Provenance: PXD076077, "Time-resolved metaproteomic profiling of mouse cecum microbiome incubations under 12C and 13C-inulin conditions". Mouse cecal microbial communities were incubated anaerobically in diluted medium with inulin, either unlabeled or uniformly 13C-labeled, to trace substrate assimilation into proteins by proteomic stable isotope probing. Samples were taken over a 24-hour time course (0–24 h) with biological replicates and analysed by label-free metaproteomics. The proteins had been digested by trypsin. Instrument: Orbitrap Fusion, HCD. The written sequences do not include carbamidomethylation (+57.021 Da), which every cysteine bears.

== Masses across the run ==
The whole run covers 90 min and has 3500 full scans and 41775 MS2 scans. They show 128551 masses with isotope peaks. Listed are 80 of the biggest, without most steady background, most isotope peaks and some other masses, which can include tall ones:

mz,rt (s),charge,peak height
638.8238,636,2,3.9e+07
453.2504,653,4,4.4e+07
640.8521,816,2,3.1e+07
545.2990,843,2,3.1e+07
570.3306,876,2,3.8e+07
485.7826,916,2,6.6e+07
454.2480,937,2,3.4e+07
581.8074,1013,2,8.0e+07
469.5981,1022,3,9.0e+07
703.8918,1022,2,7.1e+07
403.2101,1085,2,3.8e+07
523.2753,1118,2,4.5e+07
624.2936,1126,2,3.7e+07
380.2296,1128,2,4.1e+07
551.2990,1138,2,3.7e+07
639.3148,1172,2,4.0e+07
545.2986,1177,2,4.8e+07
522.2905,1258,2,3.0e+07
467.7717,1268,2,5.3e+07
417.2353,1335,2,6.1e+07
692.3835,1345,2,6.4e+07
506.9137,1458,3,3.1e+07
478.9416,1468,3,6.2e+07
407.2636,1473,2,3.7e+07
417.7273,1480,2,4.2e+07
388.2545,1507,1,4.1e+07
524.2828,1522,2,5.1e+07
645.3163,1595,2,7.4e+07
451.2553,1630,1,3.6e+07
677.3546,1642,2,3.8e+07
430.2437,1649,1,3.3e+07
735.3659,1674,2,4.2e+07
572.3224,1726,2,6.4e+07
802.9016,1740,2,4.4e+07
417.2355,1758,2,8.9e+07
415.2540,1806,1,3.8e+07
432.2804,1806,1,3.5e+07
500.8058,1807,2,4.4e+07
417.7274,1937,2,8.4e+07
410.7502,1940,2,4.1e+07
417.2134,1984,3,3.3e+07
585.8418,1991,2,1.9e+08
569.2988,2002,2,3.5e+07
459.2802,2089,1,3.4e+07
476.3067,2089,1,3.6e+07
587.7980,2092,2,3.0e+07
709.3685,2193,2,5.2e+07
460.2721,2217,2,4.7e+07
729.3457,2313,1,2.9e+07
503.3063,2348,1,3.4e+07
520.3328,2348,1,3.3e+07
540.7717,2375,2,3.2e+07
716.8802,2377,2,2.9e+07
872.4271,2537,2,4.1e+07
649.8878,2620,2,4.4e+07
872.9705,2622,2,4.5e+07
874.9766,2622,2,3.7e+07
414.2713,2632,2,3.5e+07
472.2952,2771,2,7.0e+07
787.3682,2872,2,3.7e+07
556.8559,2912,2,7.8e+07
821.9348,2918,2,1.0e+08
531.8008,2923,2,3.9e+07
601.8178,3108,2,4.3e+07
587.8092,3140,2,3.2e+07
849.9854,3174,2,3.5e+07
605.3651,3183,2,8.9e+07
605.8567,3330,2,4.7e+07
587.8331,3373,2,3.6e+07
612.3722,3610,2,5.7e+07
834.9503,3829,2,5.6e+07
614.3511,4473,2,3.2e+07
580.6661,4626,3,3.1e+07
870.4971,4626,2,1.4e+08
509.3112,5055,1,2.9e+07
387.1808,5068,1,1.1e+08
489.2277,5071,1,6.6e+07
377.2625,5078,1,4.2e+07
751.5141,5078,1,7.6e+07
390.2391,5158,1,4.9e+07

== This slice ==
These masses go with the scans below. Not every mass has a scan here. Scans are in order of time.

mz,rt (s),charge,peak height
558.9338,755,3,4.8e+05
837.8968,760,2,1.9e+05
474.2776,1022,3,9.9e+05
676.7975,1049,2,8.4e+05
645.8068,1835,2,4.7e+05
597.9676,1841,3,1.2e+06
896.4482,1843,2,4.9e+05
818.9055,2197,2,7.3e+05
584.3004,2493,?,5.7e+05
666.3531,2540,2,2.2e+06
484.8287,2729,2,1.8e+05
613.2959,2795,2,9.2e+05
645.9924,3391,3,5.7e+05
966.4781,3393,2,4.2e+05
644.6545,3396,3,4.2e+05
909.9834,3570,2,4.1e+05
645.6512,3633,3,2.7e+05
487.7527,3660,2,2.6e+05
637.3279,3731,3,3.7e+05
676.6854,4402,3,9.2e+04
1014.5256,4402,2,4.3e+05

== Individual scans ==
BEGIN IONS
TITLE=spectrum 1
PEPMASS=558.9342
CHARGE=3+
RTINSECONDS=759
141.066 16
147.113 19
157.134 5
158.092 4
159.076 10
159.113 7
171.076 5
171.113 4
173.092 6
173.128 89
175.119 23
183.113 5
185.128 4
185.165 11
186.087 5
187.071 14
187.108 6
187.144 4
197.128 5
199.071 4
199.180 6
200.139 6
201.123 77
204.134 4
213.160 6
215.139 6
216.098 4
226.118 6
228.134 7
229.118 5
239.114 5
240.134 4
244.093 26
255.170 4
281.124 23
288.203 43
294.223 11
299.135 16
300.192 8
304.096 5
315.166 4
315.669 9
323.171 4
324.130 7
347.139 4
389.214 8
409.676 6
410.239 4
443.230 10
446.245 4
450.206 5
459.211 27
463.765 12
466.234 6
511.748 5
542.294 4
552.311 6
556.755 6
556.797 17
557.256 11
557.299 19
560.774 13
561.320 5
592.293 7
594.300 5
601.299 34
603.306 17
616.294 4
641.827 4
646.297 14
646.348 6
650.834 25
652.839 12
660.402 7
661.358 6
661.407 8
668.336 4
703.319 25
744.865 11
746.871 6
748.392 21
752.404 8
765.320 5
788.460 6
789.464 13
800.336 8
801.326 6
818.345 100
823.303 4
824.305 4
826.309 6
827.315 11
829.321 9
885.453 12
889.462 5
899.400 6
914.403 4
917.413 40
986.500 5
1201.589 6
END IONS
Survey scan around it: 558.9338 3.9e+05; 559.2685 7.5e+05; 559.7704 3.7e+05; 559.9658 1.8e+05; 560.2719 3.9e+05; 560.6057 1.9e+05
Peptide call: ADGMVSGATHSTANTVR [99%]
Peak assignments:
175.119  y1
661.358  y6
748.392  y7
885.453  y8
443.230  y8(2+)
986.500  y9
1201.589  y12
601.299  y12(2+)
650.834  y13(2+)
744.865  y15(2+)
187.071  b2
244.093  b3
158.092  y1-17
592.293  y12-18(2+)
641.827  y13-18(2+)
159.076  a2
216.098  a3

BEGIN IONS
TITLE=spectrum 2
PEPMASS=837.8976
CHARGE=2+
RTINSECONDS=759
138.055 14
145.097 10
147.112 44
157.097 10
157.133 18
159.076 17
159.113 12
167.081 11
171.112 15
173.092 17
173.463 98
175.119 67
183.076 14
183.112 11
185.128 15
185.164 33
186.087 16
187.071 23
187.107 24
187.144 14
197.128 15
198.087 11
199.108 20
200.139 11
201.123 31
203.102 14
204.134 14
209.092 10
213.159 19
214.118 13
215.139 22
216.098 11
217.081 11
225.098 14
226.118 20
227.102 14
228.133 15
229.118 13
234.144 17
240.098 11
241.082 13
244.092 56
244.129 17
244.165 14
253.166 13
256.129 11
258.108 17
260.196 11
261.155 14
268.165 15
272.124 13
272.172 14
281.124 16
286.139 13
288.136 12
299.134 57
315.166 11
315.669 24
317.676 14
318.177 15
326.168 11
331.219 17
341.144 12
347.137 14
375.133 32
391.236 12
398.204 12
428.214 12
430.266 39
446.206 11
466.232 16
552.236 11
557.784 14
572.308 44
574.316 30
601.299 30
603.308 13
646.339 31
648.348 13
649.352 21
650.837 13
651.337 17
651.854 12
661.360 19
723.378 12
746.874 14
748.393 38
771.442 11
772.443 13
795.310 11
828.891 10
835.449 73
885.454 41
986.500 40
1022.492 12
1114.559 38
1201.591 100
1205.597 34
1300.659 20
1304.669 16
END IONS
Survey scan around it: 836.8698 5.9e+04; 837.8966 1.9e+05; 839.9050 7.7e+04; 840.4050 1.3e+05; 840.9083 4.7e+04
The same neutral mass as scan 1, at another charge and at about the same time. Recurring here: scan 1's y1, y6, y7, y8, y9, y12, y12(2+) and y13(2+).
Peptide call: ADGMVSGATHSTANTVR [99%]
Peak assignments:
175.119  y1
661.360  y6
748.393  y7
885.454  y8
986.500  y9
1114.559  y11
557.784  y11(2+)
1201.591  y12
601.299  y12(2+)
1300.659  y13
650.837  y13(2+)
187.071  b2
244.092  b3
375.133  b4
159.076  a2
216.098  a3
347.137  a4
828.891  precursor-18(2+)
226.118  int. VSG-18
244.129  int. VSG
288.136  int. GMV
315.166  int. NTV
651.337  y13(2+) M+1

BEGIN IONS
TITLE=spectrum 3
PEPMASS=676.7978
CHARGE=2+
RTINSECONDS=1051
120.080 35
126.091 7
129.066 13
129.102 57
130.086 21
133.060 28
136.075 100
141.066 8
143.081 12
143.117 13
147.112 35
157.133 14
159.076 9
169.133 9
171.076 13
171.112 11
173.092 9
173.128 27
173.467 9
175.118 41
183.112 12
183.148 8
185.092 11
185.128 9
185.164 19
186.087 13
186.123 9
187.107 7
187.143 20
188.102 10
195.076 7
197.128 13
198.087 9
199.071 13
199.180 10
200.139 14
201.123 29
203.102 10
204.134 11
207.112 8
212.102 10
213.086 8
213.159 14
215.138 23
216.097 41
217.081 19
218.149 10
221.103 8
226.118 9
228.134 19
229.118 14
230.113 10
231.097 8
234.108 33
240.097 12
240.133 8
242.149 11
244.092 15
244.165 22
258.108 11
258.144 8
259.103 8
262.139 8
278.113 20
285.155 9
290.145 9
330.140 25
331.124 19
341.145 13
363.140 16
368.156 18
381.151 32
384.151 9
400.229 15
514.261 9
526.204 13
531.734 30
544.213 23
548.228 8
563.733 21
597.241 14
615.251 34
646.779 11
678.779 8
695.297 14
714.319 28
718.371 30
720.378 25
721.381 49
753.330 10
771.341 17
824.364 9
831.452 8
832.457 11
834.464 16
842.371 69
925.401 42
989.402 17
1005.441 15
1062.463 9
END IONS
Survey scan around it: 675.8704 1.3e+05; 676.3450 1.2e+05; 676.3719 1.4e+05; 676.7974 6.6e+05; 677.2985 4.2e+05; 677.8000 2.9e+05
Peptide call: ENHYAVGAYNTN [99%]
Peak assignments:
133.060  y1
234.108  y2
244.092  b2
381.151  b3
544.213  b4
615.251  b5
714.319  b6
771.341  b7
842.371  b8
1005.441  b9
217.081  y2-17
330.140  y3-18
331.124  y3-17
363.140  b3-18
526.204  b4-18
597.241  b5-18
753.330  b7-18
824.364  b8-18
216.097  a2
228.134  int. AVG
136.075  Y immonium

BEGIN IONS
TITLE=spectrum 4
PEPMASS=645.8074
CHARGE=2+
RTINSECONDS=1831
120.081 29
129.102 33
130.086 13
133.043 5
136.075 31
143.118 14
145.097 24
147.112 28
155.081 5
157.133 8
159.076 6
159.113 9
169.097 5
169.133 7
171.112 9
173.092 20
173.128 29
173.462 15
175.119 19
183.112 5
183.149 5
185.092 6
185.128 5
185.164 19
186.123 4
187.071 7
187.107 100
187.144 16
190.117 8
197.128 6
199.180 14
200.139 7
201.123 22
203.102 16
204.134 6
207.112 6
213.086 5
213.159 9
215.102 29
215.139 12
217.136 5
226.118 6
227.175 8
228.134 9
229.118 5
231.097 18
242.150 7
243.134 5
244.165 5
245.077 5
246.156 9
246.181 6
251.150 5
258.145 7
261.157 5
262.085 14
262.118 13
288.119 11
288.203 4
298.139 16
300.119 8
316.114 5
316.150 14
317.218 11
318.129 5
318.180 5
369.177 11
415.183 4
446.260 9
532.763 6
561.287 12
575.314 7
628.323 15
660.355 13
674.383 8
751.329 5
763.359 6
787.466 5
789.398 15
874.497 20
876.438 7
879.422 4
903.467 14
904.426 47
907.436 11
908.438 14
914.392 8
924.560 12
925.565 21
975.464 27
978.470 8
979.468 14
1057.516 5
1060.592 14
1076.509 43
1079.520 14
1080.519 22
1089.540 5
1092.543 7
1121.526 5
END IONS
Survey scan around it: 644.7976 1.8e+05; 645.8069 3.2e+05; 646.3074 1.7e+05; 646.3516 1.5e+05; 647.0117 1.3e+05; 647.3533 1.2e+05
Peptide call: DVTADEVN[+0.9840]EAVK [99%]
Peak assignments:
147.112  y1
246.181  y2
317.218  y3
446.260  y4
561.287  y5
660.355  y6
789.398  y7
904.426  y8
975.464  y9
1076.509  y10
215.102  b2
316.150  b3
129.102  y1-18
130.086  y1-17
298.139  b3-18
369.177  b4-18
187.107  a2
288.119  int. TAD
316.114  int. ADE
415.183  int. ADEV

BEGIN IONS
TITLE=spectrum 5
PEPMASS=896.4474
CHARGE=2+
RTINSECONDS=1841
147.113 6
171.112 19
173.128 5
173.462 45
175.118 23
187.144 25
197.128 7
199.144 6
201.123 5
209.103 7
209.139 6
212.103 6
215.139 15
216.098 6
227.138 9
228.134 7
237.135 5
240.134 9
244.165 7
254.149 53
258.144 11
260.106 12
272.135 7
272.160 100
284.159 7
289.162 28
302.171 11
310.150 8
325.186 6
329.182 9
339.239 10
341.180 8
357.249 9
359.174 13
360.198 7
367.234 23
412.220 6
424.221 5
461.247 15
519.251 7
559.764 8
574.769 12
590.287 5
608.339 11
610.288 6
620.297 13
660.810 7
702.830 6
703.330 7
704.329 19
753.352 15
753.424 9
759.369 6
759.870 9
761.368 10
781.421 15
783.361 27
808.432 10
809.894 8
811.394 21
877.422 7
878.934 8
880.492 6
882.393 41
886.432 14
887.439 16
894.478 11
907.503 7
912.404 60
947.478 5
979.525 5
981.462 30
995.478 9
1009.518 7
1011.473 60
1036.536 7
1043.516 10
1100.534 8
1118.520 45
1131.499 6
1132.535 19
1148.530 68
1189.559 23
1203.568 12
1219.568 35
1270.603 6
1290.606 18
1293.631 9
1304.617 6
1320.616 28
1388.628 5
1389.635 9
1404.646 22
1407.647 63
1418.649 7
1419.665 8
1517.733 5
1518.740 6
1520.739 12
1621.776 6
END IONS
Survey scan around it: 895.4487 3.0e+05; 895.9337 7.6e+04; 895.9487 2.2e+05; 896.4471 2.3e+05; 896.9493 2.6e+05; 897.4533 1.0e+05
Peptide call: no reliable match

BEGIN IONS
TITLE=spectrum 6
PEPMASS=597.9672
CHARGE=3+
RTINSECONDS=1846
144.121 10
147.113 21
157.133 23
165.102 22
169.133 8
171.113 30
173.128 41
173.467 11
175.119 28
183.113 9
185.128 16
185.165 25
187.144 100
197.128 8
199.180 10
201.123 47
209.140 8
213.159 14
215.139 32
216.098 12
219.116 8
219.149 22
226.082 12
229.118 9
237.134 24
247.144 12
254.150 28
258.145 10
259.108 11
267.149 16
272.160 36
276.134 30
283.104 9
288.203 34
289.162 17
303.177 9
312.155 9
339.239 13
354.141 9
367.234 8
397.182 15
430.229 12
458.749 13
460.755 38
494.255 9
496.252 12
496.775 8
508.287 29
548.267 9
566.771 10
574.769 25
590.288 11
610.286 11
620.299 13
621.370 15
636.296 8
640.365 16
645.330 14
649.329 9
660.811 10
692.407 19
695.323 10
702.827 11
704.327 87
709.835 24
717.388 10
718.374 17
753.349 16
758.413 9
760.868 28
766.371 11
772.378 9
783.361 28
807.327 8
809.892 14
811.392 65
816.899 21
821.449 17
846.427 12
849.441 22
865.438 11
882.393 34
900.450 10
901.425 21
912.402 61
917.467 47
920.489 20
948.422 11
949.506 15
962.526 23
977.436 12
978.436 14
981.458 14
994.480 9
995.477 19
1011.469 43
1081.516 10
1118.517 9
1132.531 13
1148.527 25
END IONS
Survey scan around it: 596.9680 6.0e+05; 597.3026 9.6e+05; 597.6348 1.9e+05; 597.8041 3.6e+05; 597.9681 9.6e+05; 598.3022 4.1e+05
Peptide call: GITISTSHVE[+14.0157]YETANR [30%]
Peak assignments:
175.119  y1
289.162  y2
590.288  y5
753.349  y6
995.477  y8
1132.531  y9
566.771  y9(2+)
610.286  y10(2+)
660.811  y11(2+)
704.327  y12(2+)
760.868  y13(2+)
811.392  y14(2+)
171.113  b2
272.160  b3
695.323  y12-18(2+)
254.150  b3-18
367.234  b4-18

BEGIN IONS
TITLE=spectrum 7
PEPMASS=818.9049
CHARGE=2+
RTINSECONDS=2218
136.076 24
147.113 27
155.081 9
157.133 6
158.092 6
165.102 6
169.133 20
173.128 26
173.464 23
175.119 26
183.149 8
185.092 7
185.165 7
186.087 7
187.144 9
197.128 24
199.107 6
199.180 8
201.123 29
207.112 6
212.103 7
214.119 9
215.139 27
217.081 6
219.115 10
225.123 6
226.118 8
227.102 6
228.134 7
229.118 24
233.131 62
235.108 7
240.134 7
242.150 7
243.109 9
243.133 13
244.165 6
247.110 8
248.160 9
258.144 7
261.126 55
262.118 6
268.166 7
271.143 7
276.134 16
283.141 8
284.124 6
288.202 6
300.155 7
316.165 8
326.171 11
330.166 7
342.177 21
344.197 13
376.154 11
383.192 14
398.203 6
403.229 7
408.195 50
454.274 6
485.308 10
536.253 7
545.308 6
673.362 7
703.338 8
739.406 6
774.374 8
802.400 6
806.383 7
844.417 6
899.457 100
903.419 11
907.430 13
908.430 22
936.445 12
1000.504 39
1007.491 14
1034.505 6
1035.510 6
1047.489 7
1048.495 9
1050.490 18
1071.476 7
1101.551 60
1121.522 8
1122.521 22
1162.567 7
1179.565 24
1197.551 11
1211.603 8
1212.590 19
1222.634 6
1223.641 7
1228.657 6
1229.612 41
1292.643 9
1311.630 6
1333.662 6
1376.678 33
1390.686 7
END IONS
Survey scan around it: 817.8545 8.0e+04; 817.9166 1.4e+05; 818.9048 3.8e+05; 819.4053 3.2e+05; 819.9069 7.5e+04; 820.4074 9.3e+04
Peptide call: M[+15.9949]LFQTTPEQEQLR [99%]
Peak assignments:
175.119  y1
288.202  y2
545.308  y4
673.362  y5
802.400  y6
899.457  y7
1000.504  y8
1101.551  y9
1229.612  y10
1376.678  y11
261.126  b2
408.195  b3
536.253  b4
158.092  y1-17
1211.603  y10-18
1212.590  y10-17
197.128  b2-64
344.197  b3-64
233.131  a2
300.155  int. TTP

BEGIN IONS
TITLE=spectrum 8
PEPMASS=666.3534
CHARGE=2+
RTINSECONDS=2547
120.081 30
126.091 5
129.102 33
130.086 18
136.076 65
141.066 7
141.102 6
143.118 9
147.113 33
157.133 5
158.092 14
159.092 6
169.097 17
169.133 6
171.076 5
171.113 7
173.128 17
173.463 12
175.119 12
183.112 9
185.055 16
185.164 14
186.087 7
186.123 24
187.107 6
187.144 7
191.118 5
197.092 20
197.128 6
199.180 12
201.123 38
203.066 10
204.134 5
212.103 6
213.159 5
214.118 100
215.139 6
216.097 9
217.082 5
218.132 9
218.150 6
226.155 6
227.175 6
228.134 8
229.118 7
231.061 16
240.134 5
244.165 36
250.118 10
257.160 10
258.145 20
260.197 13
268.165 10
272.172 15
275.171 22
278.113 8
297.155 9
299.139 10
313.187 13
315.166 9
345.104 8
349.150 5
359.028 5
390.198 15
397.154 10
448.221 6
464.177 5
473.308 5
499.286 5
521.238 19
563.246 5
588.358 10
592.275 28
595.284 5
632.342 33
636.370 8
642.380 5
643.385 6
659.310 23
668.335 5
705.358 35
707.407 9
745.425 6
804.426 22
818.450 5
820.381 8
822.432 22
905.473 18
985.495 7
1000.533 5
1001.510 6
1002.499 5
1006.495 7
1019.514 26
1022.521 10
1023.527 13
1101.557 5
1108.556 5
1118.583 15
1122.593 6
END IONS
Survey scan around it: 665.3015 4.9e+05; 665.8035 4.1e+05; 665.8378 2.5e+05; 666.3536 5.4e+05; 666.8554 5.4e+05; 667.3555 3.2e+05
Peptide call: VNVNTVLAMDQK [99%]
Peak assignments:
147.113  y1
275.171  y2
390.198  y3
521.238  y4
592.275  y5
705.358  y6
804.426  y7
905.473  y8
1019.514  y9
1118.583  y10
214.118  b2
313.187  b3
129.102  y1-18
130.086  y1-17
257.160  y2-18
258.145  y2-17
1001.510  y9-18
1002.499  y9-17
1101.557  y10-17
197.092  b2-17
186.123  a2
297.155  int. VNT-18
315.166  int. VNT

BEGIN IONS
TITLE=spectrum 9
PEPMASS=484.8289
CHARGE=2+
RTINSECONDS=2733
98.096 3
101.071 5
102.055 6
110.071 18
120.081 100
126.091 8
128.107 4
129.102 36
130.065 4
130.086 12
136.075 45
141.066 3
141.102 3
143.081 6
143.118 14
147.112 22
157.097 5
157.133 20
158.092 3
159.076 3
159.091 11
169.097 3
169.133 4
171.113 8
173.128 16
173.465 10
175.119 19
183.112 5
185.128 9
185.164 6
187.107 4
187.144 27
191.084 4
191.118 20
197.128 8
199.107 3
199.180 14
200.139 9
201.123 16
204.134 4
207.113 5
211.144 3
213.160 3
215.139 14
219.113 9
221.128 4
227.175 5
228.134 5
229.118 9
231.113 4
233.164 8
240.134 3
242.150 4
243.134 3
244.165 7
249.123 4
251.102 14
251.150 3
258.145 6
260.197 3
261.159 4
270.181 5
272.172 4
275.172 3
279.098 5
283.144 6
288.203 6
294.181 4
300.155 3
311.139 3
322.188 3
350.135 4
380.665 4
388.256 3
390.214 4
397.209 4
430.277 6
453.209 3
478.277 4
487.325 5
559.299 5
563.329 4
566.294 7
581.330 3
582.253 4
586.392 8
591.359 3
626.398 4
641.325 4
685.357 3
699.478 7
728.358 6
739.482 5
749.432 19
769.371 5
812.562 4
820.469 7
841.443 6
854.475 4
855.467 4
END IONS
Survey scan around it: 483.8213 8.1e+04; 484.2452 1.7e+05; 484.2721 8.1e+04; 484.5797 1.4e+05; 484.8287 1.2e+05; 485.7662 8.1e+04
Peptide call: GVLLVVIQK [90%]
Peak assignments:
147.112  y1
275.172  y2
388.256  y3
487.325  y4
244.165  y4(2+)
586.392  y5
699.478  y6
812.562  y7
157.097  b2
270.181  b3
130.086  y1-17
258.145  y2-17
129.102  a2
101.071  Q immonium

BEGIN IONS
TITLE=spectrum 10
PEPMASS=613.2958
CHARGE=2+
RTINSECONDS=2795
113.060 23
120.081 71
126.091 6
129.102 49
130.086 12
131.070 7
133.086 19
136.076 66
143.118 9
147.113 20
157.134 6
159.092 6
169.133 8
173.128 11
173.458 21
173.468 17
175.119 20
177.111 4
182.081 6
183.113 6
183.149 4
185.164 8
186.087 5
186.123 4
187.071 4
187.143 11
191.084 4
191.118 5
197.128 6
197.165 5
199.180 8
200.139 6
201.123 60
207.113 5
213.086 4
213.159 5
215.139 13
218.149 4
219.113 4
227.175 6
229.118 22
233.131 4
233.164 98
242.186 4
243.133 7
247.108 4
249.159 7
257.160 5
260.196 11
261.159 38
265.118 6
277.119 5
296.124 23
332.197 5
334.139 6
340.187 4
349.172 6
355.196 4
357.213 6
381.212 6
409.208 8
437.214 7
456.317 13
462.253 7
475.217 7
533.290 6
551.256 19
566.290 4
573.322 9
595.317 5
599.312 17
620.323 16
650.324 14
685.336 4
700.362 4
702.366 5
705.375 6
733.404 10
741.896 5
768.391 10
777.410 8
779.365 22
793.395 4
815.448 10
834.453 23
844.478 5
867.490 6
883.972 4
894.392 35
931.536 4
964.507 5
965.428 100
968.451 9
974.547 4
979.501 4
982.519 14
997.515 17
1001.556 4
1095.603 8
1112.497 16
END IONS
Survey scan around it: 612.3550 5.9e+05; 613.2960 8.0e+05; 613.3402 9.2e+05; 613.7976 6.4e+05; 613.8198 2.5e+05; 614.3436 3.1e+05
Peptide call: LFADEVNFDR [99%]
Peak assignments:
175.119  y1
437.214  y3
551.256  y4
650.324  y5
779.365  y6
894.392  y7
965.428  y8
1112.497  y9
261.159  b2
332.197  b3
233.164  a2
334.139  int. FAD
120.081  F immonium

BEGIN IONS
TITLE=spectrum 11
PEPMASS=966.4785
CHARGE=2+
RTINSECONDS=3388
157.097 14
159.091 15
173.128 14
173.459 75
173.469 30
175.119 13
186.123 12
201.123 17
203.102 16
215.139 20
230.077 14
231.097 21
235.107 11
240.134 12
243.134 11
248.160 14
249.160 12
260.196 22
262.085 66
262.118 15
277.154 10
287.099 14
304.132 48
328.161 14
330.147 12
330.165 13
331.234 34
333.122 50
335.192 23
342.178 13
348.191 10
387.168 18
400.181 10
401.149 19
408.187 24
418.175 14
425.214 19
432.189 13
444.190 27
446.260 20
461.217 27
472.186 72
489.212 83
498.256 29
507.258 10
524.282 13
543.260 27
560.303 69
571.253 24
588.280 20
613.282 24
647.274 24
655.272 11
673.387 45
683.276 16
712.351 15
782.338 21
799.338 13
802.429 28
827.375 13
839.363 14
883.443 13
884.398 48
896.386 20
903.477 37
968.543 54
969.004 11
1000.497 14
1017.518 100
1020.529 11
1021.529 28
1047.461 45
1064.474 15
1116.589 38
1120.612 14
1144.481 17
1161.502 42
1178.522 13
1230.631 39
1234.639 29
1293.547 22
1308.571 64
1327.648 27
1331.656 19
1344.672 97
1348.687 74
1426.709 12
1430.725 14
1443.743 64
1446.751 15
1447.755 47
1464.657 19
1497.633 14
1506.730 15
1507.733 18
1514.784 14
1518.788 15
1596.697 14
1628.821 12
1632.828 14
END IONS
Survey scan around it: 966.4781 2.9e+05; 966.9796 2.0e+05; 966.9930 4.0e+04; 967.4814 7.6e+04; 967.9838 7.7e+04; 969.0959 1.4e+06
Peptide call: GVM[+15.9949]NAVNNVNTEINDALK [99%]
Peak assignments:
260.196  y2
331.234  y3
446.260  y4
560.303  y5
673.387  y6
802.429  y7
903.477  y8
1017.518  y9
1116.589  y10
1230.631  y11
1344.672  y12
1443.743  y13
1514.784  y14
1628.821  y15
157.097  b2
304.132  b3
418.175  b4
489.212  b5
588.280  b6
1000.497  y9-17
1327.648  y12-17
1426.709  y13-17
240.134  b3-64
401.149  b4-17
425.214  b5-64
472.186  b5-17
524.282  b6-64
571.253  b6-17
799.338  b8-17
461.217  a5
328.161  int. VNN
333.122  int. M[+15.9949]NA
432.189  int. VM[+15.9949]NA

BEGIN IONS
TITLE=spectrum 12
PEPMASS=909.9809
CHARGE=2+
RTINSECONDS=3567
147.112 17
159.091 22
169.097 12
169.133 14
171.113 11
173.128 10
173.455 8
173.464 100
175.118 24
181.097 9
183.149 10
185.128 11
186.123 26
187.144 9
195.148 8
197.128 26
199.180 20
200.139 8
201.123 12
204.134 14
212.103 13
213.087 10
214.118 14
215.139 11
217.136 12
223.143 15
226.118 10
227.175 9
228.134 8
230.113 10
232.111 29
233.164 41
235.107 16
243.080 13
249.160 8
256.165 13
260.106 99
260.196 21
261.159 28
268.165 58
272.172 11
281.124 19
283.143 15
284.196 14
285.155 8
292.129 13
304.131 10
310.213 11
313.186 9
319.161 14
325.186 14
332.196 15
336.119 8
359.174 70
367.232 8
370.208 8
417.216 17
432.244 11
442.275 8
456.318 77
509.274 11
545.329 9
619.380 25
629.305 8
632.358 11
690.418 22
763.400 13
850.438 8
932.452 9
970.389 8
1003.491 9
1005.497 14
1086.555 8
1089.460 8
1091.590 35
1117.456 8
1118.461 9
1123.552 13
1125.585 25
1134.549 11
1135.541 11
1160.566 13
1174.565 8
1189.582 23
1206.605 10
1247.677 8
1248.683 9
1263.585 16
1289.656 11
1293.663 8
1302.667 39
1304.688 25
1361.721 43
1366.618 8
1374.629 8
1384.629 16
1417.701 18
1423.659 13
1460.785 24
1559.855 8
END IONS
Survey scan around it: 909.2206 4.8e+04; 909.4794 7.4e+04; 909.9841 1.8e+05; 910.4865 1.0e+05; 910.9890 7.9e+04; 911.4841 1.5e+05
Peptide call: VCVVGGGVGCAIAYPVLK [99%]
Peak assignments:
147.112  y1
260.196  y2
456.318  y4
619.380  y5
690.418  y6
1091.590  y10
1247.677  y12
1361.721  y14
1460.785  y15
1559.855  y16
260.106  b2
359.174  b3
629.305  b7
509.274  y9-17(2+)
232.111  a2
214.118  int. VGG
256.165  int. VVG
310.213  int. PVL
313.186  int. VVGG
1248.683  y12 M+1

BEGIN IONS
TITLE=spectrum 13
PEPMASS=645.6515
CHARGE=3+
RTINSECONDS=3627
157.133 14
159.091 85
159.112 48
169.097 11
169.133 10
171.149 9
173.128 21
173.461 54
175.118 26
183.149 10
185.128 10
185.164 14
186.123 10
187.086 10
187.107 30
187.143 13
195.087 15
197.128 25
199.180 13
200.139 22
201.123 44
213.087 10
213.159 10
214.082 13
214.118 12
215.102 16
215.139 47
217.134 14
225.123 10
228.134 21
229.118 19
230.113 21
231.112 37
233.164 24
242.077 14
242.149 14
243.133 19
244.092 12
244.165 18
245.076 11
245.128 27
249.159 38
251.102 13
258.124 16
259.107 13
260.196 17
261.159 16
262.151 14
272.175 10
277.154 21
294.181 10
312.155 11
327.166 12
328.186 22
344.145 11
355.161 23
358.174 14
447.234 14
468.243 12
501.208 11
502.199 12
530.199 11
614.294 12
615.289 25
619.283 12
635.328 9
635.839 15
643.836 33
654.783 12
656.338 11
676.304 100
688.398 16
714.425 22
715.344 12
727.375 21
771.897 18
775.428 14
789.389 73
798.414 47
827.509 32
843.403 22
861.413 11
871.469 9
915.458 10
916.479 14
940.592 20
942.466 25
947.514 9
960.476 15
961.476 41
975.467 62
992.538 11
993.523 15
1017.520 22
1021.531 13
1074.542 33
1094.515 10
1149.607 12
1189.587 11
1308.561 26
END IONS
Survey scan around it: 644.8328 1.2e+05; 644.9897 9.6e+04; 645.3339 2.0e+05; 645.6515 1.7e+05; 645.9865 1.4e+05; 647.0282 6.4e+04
Peptide call: none found

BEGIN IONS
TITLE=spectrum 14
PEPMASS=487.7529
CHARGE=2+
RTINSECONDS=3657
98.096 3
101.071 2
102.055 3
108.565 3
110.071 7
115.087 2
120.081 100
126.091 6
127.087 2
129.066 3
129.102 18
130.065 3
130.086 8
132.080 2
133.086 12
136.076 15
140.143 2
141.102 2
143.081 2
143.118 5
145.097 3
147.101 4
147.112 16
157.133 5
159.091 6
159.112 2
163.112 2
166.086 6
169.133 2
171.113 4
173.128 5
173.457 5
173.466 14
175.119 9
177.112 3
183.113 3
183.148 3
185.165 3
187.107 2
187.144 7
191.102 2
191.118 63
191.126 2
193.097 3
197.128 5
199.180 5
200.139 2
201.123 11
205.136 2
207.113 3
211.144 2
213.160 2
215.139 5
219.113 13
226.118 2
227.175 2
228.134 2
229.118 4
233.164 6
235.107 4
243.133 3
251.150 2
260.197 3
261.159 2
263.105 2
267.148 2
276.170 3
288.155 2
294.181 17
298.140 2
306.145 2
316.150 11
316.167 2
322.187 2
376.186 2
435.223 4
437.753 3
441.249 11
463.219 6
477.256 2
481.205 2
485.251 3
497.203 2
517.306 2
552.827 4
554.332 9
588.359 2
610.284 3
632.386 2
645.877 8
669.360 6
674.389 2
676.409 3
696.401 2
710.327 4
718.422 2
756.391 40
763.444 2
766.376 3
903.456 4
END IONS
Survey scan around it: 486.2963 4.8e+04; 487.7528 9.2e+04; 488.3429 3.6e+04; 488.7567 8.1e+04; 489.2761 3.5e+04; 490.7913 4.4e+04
Peptide call: AFSDIFFK [99%]
Peak assignments:
147.112  y1
294.181  y2
441.249  y3
554.332  y4
669.360  y5
756.391  y6
903.456  y7
219.113  b2
306.145  b3
129.102  y1-18
130.086  y1-17
276.170  y2-18
191.118  a2
201.123  int. DI-28
207.113  int. FS-28
229.118  int. DI
233.164  int. IF-28
235.107  int. FS
261.159  int. IF
298.140  int. SDI-18
316.150  int. SDI
376.186  int. DIF
463.219  int. FSDI
120.081  F immonium

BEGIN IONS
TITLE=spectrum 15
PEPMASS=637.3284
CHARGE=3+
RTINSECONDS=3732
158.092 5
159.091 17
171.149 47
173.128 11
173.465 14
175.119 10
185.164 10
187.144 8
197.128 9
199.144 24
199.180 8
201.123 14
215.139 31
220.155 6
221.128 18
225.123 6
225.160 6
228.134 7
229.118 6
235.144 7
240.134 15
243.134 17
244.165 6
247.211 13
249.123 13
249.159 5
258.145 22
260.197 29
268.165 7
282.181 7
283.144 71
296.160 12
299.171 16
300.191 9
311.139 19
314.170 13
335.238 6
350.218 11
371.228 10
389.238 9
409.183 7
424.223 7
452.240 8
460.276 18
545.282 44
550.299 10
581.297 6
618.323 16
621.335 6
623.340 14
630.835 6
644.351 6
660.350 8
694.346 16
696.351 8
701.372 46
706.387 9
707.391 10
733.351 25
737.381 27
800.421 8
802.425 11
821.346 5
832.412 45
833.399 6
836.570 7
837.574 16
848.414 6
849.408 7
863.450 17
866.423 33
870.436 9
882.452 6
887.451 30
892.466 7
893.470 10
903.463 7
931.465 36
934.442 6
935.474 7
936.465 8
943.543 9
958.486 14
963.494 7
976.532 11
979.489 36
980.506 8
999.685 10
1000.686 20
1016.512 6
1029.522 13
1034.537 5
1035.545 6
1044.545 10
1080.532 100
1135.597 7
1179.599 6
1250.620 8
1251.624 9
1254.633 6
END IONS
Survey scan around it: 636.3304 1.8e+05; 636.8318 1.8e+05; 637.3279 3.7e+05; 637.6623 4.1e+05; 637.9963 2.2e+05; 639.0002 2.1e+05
Peptide call: FYLVHN[+0.9840]GVIENYAELK [99%]
Peak assignments:
260.197  y2
389.238  y3
460.276  y4
623.340  y5
737.381  y6
866.423  y7
1135.597  y10
1250.620  y11
694.346  y12(2+)
800.421  y14(2+)
311.139  b2
424.223  b3
660.350  b5
931.465  b8
1044.545  b9
371.228  y3-18
848.414  y7-18
283.144  a2
296.160  int. AEL-18
314.170  int. AEL
350.218  int. LVH
409.183  int. VHN[+0.9840]G
1251.624  y11 M+1

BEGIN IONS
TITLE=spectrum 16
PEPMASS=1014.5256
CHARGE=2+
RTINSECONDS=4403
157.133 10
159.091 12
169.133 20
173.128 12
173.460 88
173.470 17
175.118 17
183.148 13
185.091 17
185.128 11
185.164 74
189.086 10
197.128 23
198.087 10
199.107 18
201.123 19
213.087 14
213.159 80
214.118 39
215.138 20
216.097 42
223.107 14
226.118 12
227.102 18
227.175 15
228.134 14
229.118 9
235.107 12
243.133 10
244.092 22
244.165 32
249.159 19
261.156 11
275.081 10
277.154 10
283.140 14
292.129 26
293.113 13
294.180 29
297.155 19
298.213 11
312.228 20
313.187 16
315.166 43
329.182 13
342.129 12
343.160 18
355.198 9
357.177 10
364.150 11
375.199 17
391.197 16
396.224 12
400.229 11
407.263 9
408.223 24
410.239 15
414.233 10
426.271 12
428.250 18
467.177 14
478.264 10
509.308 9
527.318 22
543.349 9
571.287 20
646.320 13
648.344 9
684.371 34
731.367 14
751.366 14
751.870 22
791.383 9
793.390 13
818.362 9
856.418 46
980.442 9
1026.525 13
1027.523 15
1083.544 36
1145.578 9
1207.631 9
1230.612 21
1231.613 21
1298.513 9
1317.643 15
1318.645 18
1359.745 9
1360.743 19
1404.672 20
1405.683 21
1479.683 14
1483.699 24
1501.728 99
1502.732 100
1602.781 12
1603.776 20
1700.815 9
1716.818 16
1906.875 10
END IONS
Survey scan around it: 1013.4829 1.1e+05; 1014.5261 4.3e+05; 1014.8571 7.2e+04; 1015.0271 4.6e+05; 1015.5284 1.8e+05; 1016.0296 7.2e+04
Peptide call: IVVNTPSSFGGIGDLYNFK [99%]
Peak assignments:
294.180  y2
408.223  y3
571.287  y4
684.371  y5
856.418  y7
1026.525  y9
1083.544  y10
1230.612  y11
1317.643  y12
1404.672  y13
1501.728  y14
751.366  y14(2+)
1602.781  y15
1716.818  y16
213.159  b2
312.228  b3
426.271  b4
527.318  b5
277.154  y2-17
391.197  y3-17
509.308  b5-18
185.164  a2
228.134  int. GGI
292.129  int. SFG
297.155  int. VNT-18
313.187  int. VVN
315.166  int. VNT
343.160  int. GIGD
414.233  int. VVNT
751.870  y14(2+) M+1
1027.523  y9 M+1
1231.613  y11 M+1
1318.645  y12 M+1
1405.683  y13 M+1
1502.732  y14 M+1
1603.776  y15 M+1

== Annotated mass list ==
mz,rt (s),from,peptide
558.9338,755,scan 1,ADGMVSGATHSTANTVR
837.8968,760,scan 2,ADGMVSGATHSTANTVR
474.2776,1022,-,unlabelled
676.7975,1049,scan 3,ENHYAVGAYNTN
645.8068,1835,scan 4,DVTADEVN[+0.9840]EAVK
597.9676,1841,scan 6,GITISTSHVE[+14.0157]YETANR (only a guess)
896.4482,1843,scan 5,unlabelled
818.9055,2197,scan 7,M[+15.9949]LFQTTPEQEQLR
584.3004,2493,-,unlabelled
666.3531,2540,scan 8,VNVNTVLAMDQK
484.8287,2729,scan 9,GVLLVVIQK
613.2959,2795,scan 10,LFADEVNFDR
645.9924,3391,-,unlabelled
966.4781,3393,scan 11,GVM[+15.9949]NAVNNVNTEINDALK
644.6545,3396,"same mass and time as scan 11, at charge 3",GVM[+15.9949]NAVNNVNTEINDALK
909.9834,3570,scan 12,VCVVGGGVGCAIAYPVLK
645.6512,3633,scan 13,unlabelled
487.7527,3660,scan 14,AFSDIFFK
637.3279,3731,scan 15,FYLVHN[+0.9840]GVIENYAELK
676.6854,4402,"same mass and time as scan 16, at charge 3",IVVNTPSSFGGIGDLYNFK
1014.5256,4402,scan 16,IVVNTPSSFGGIGDLYNFK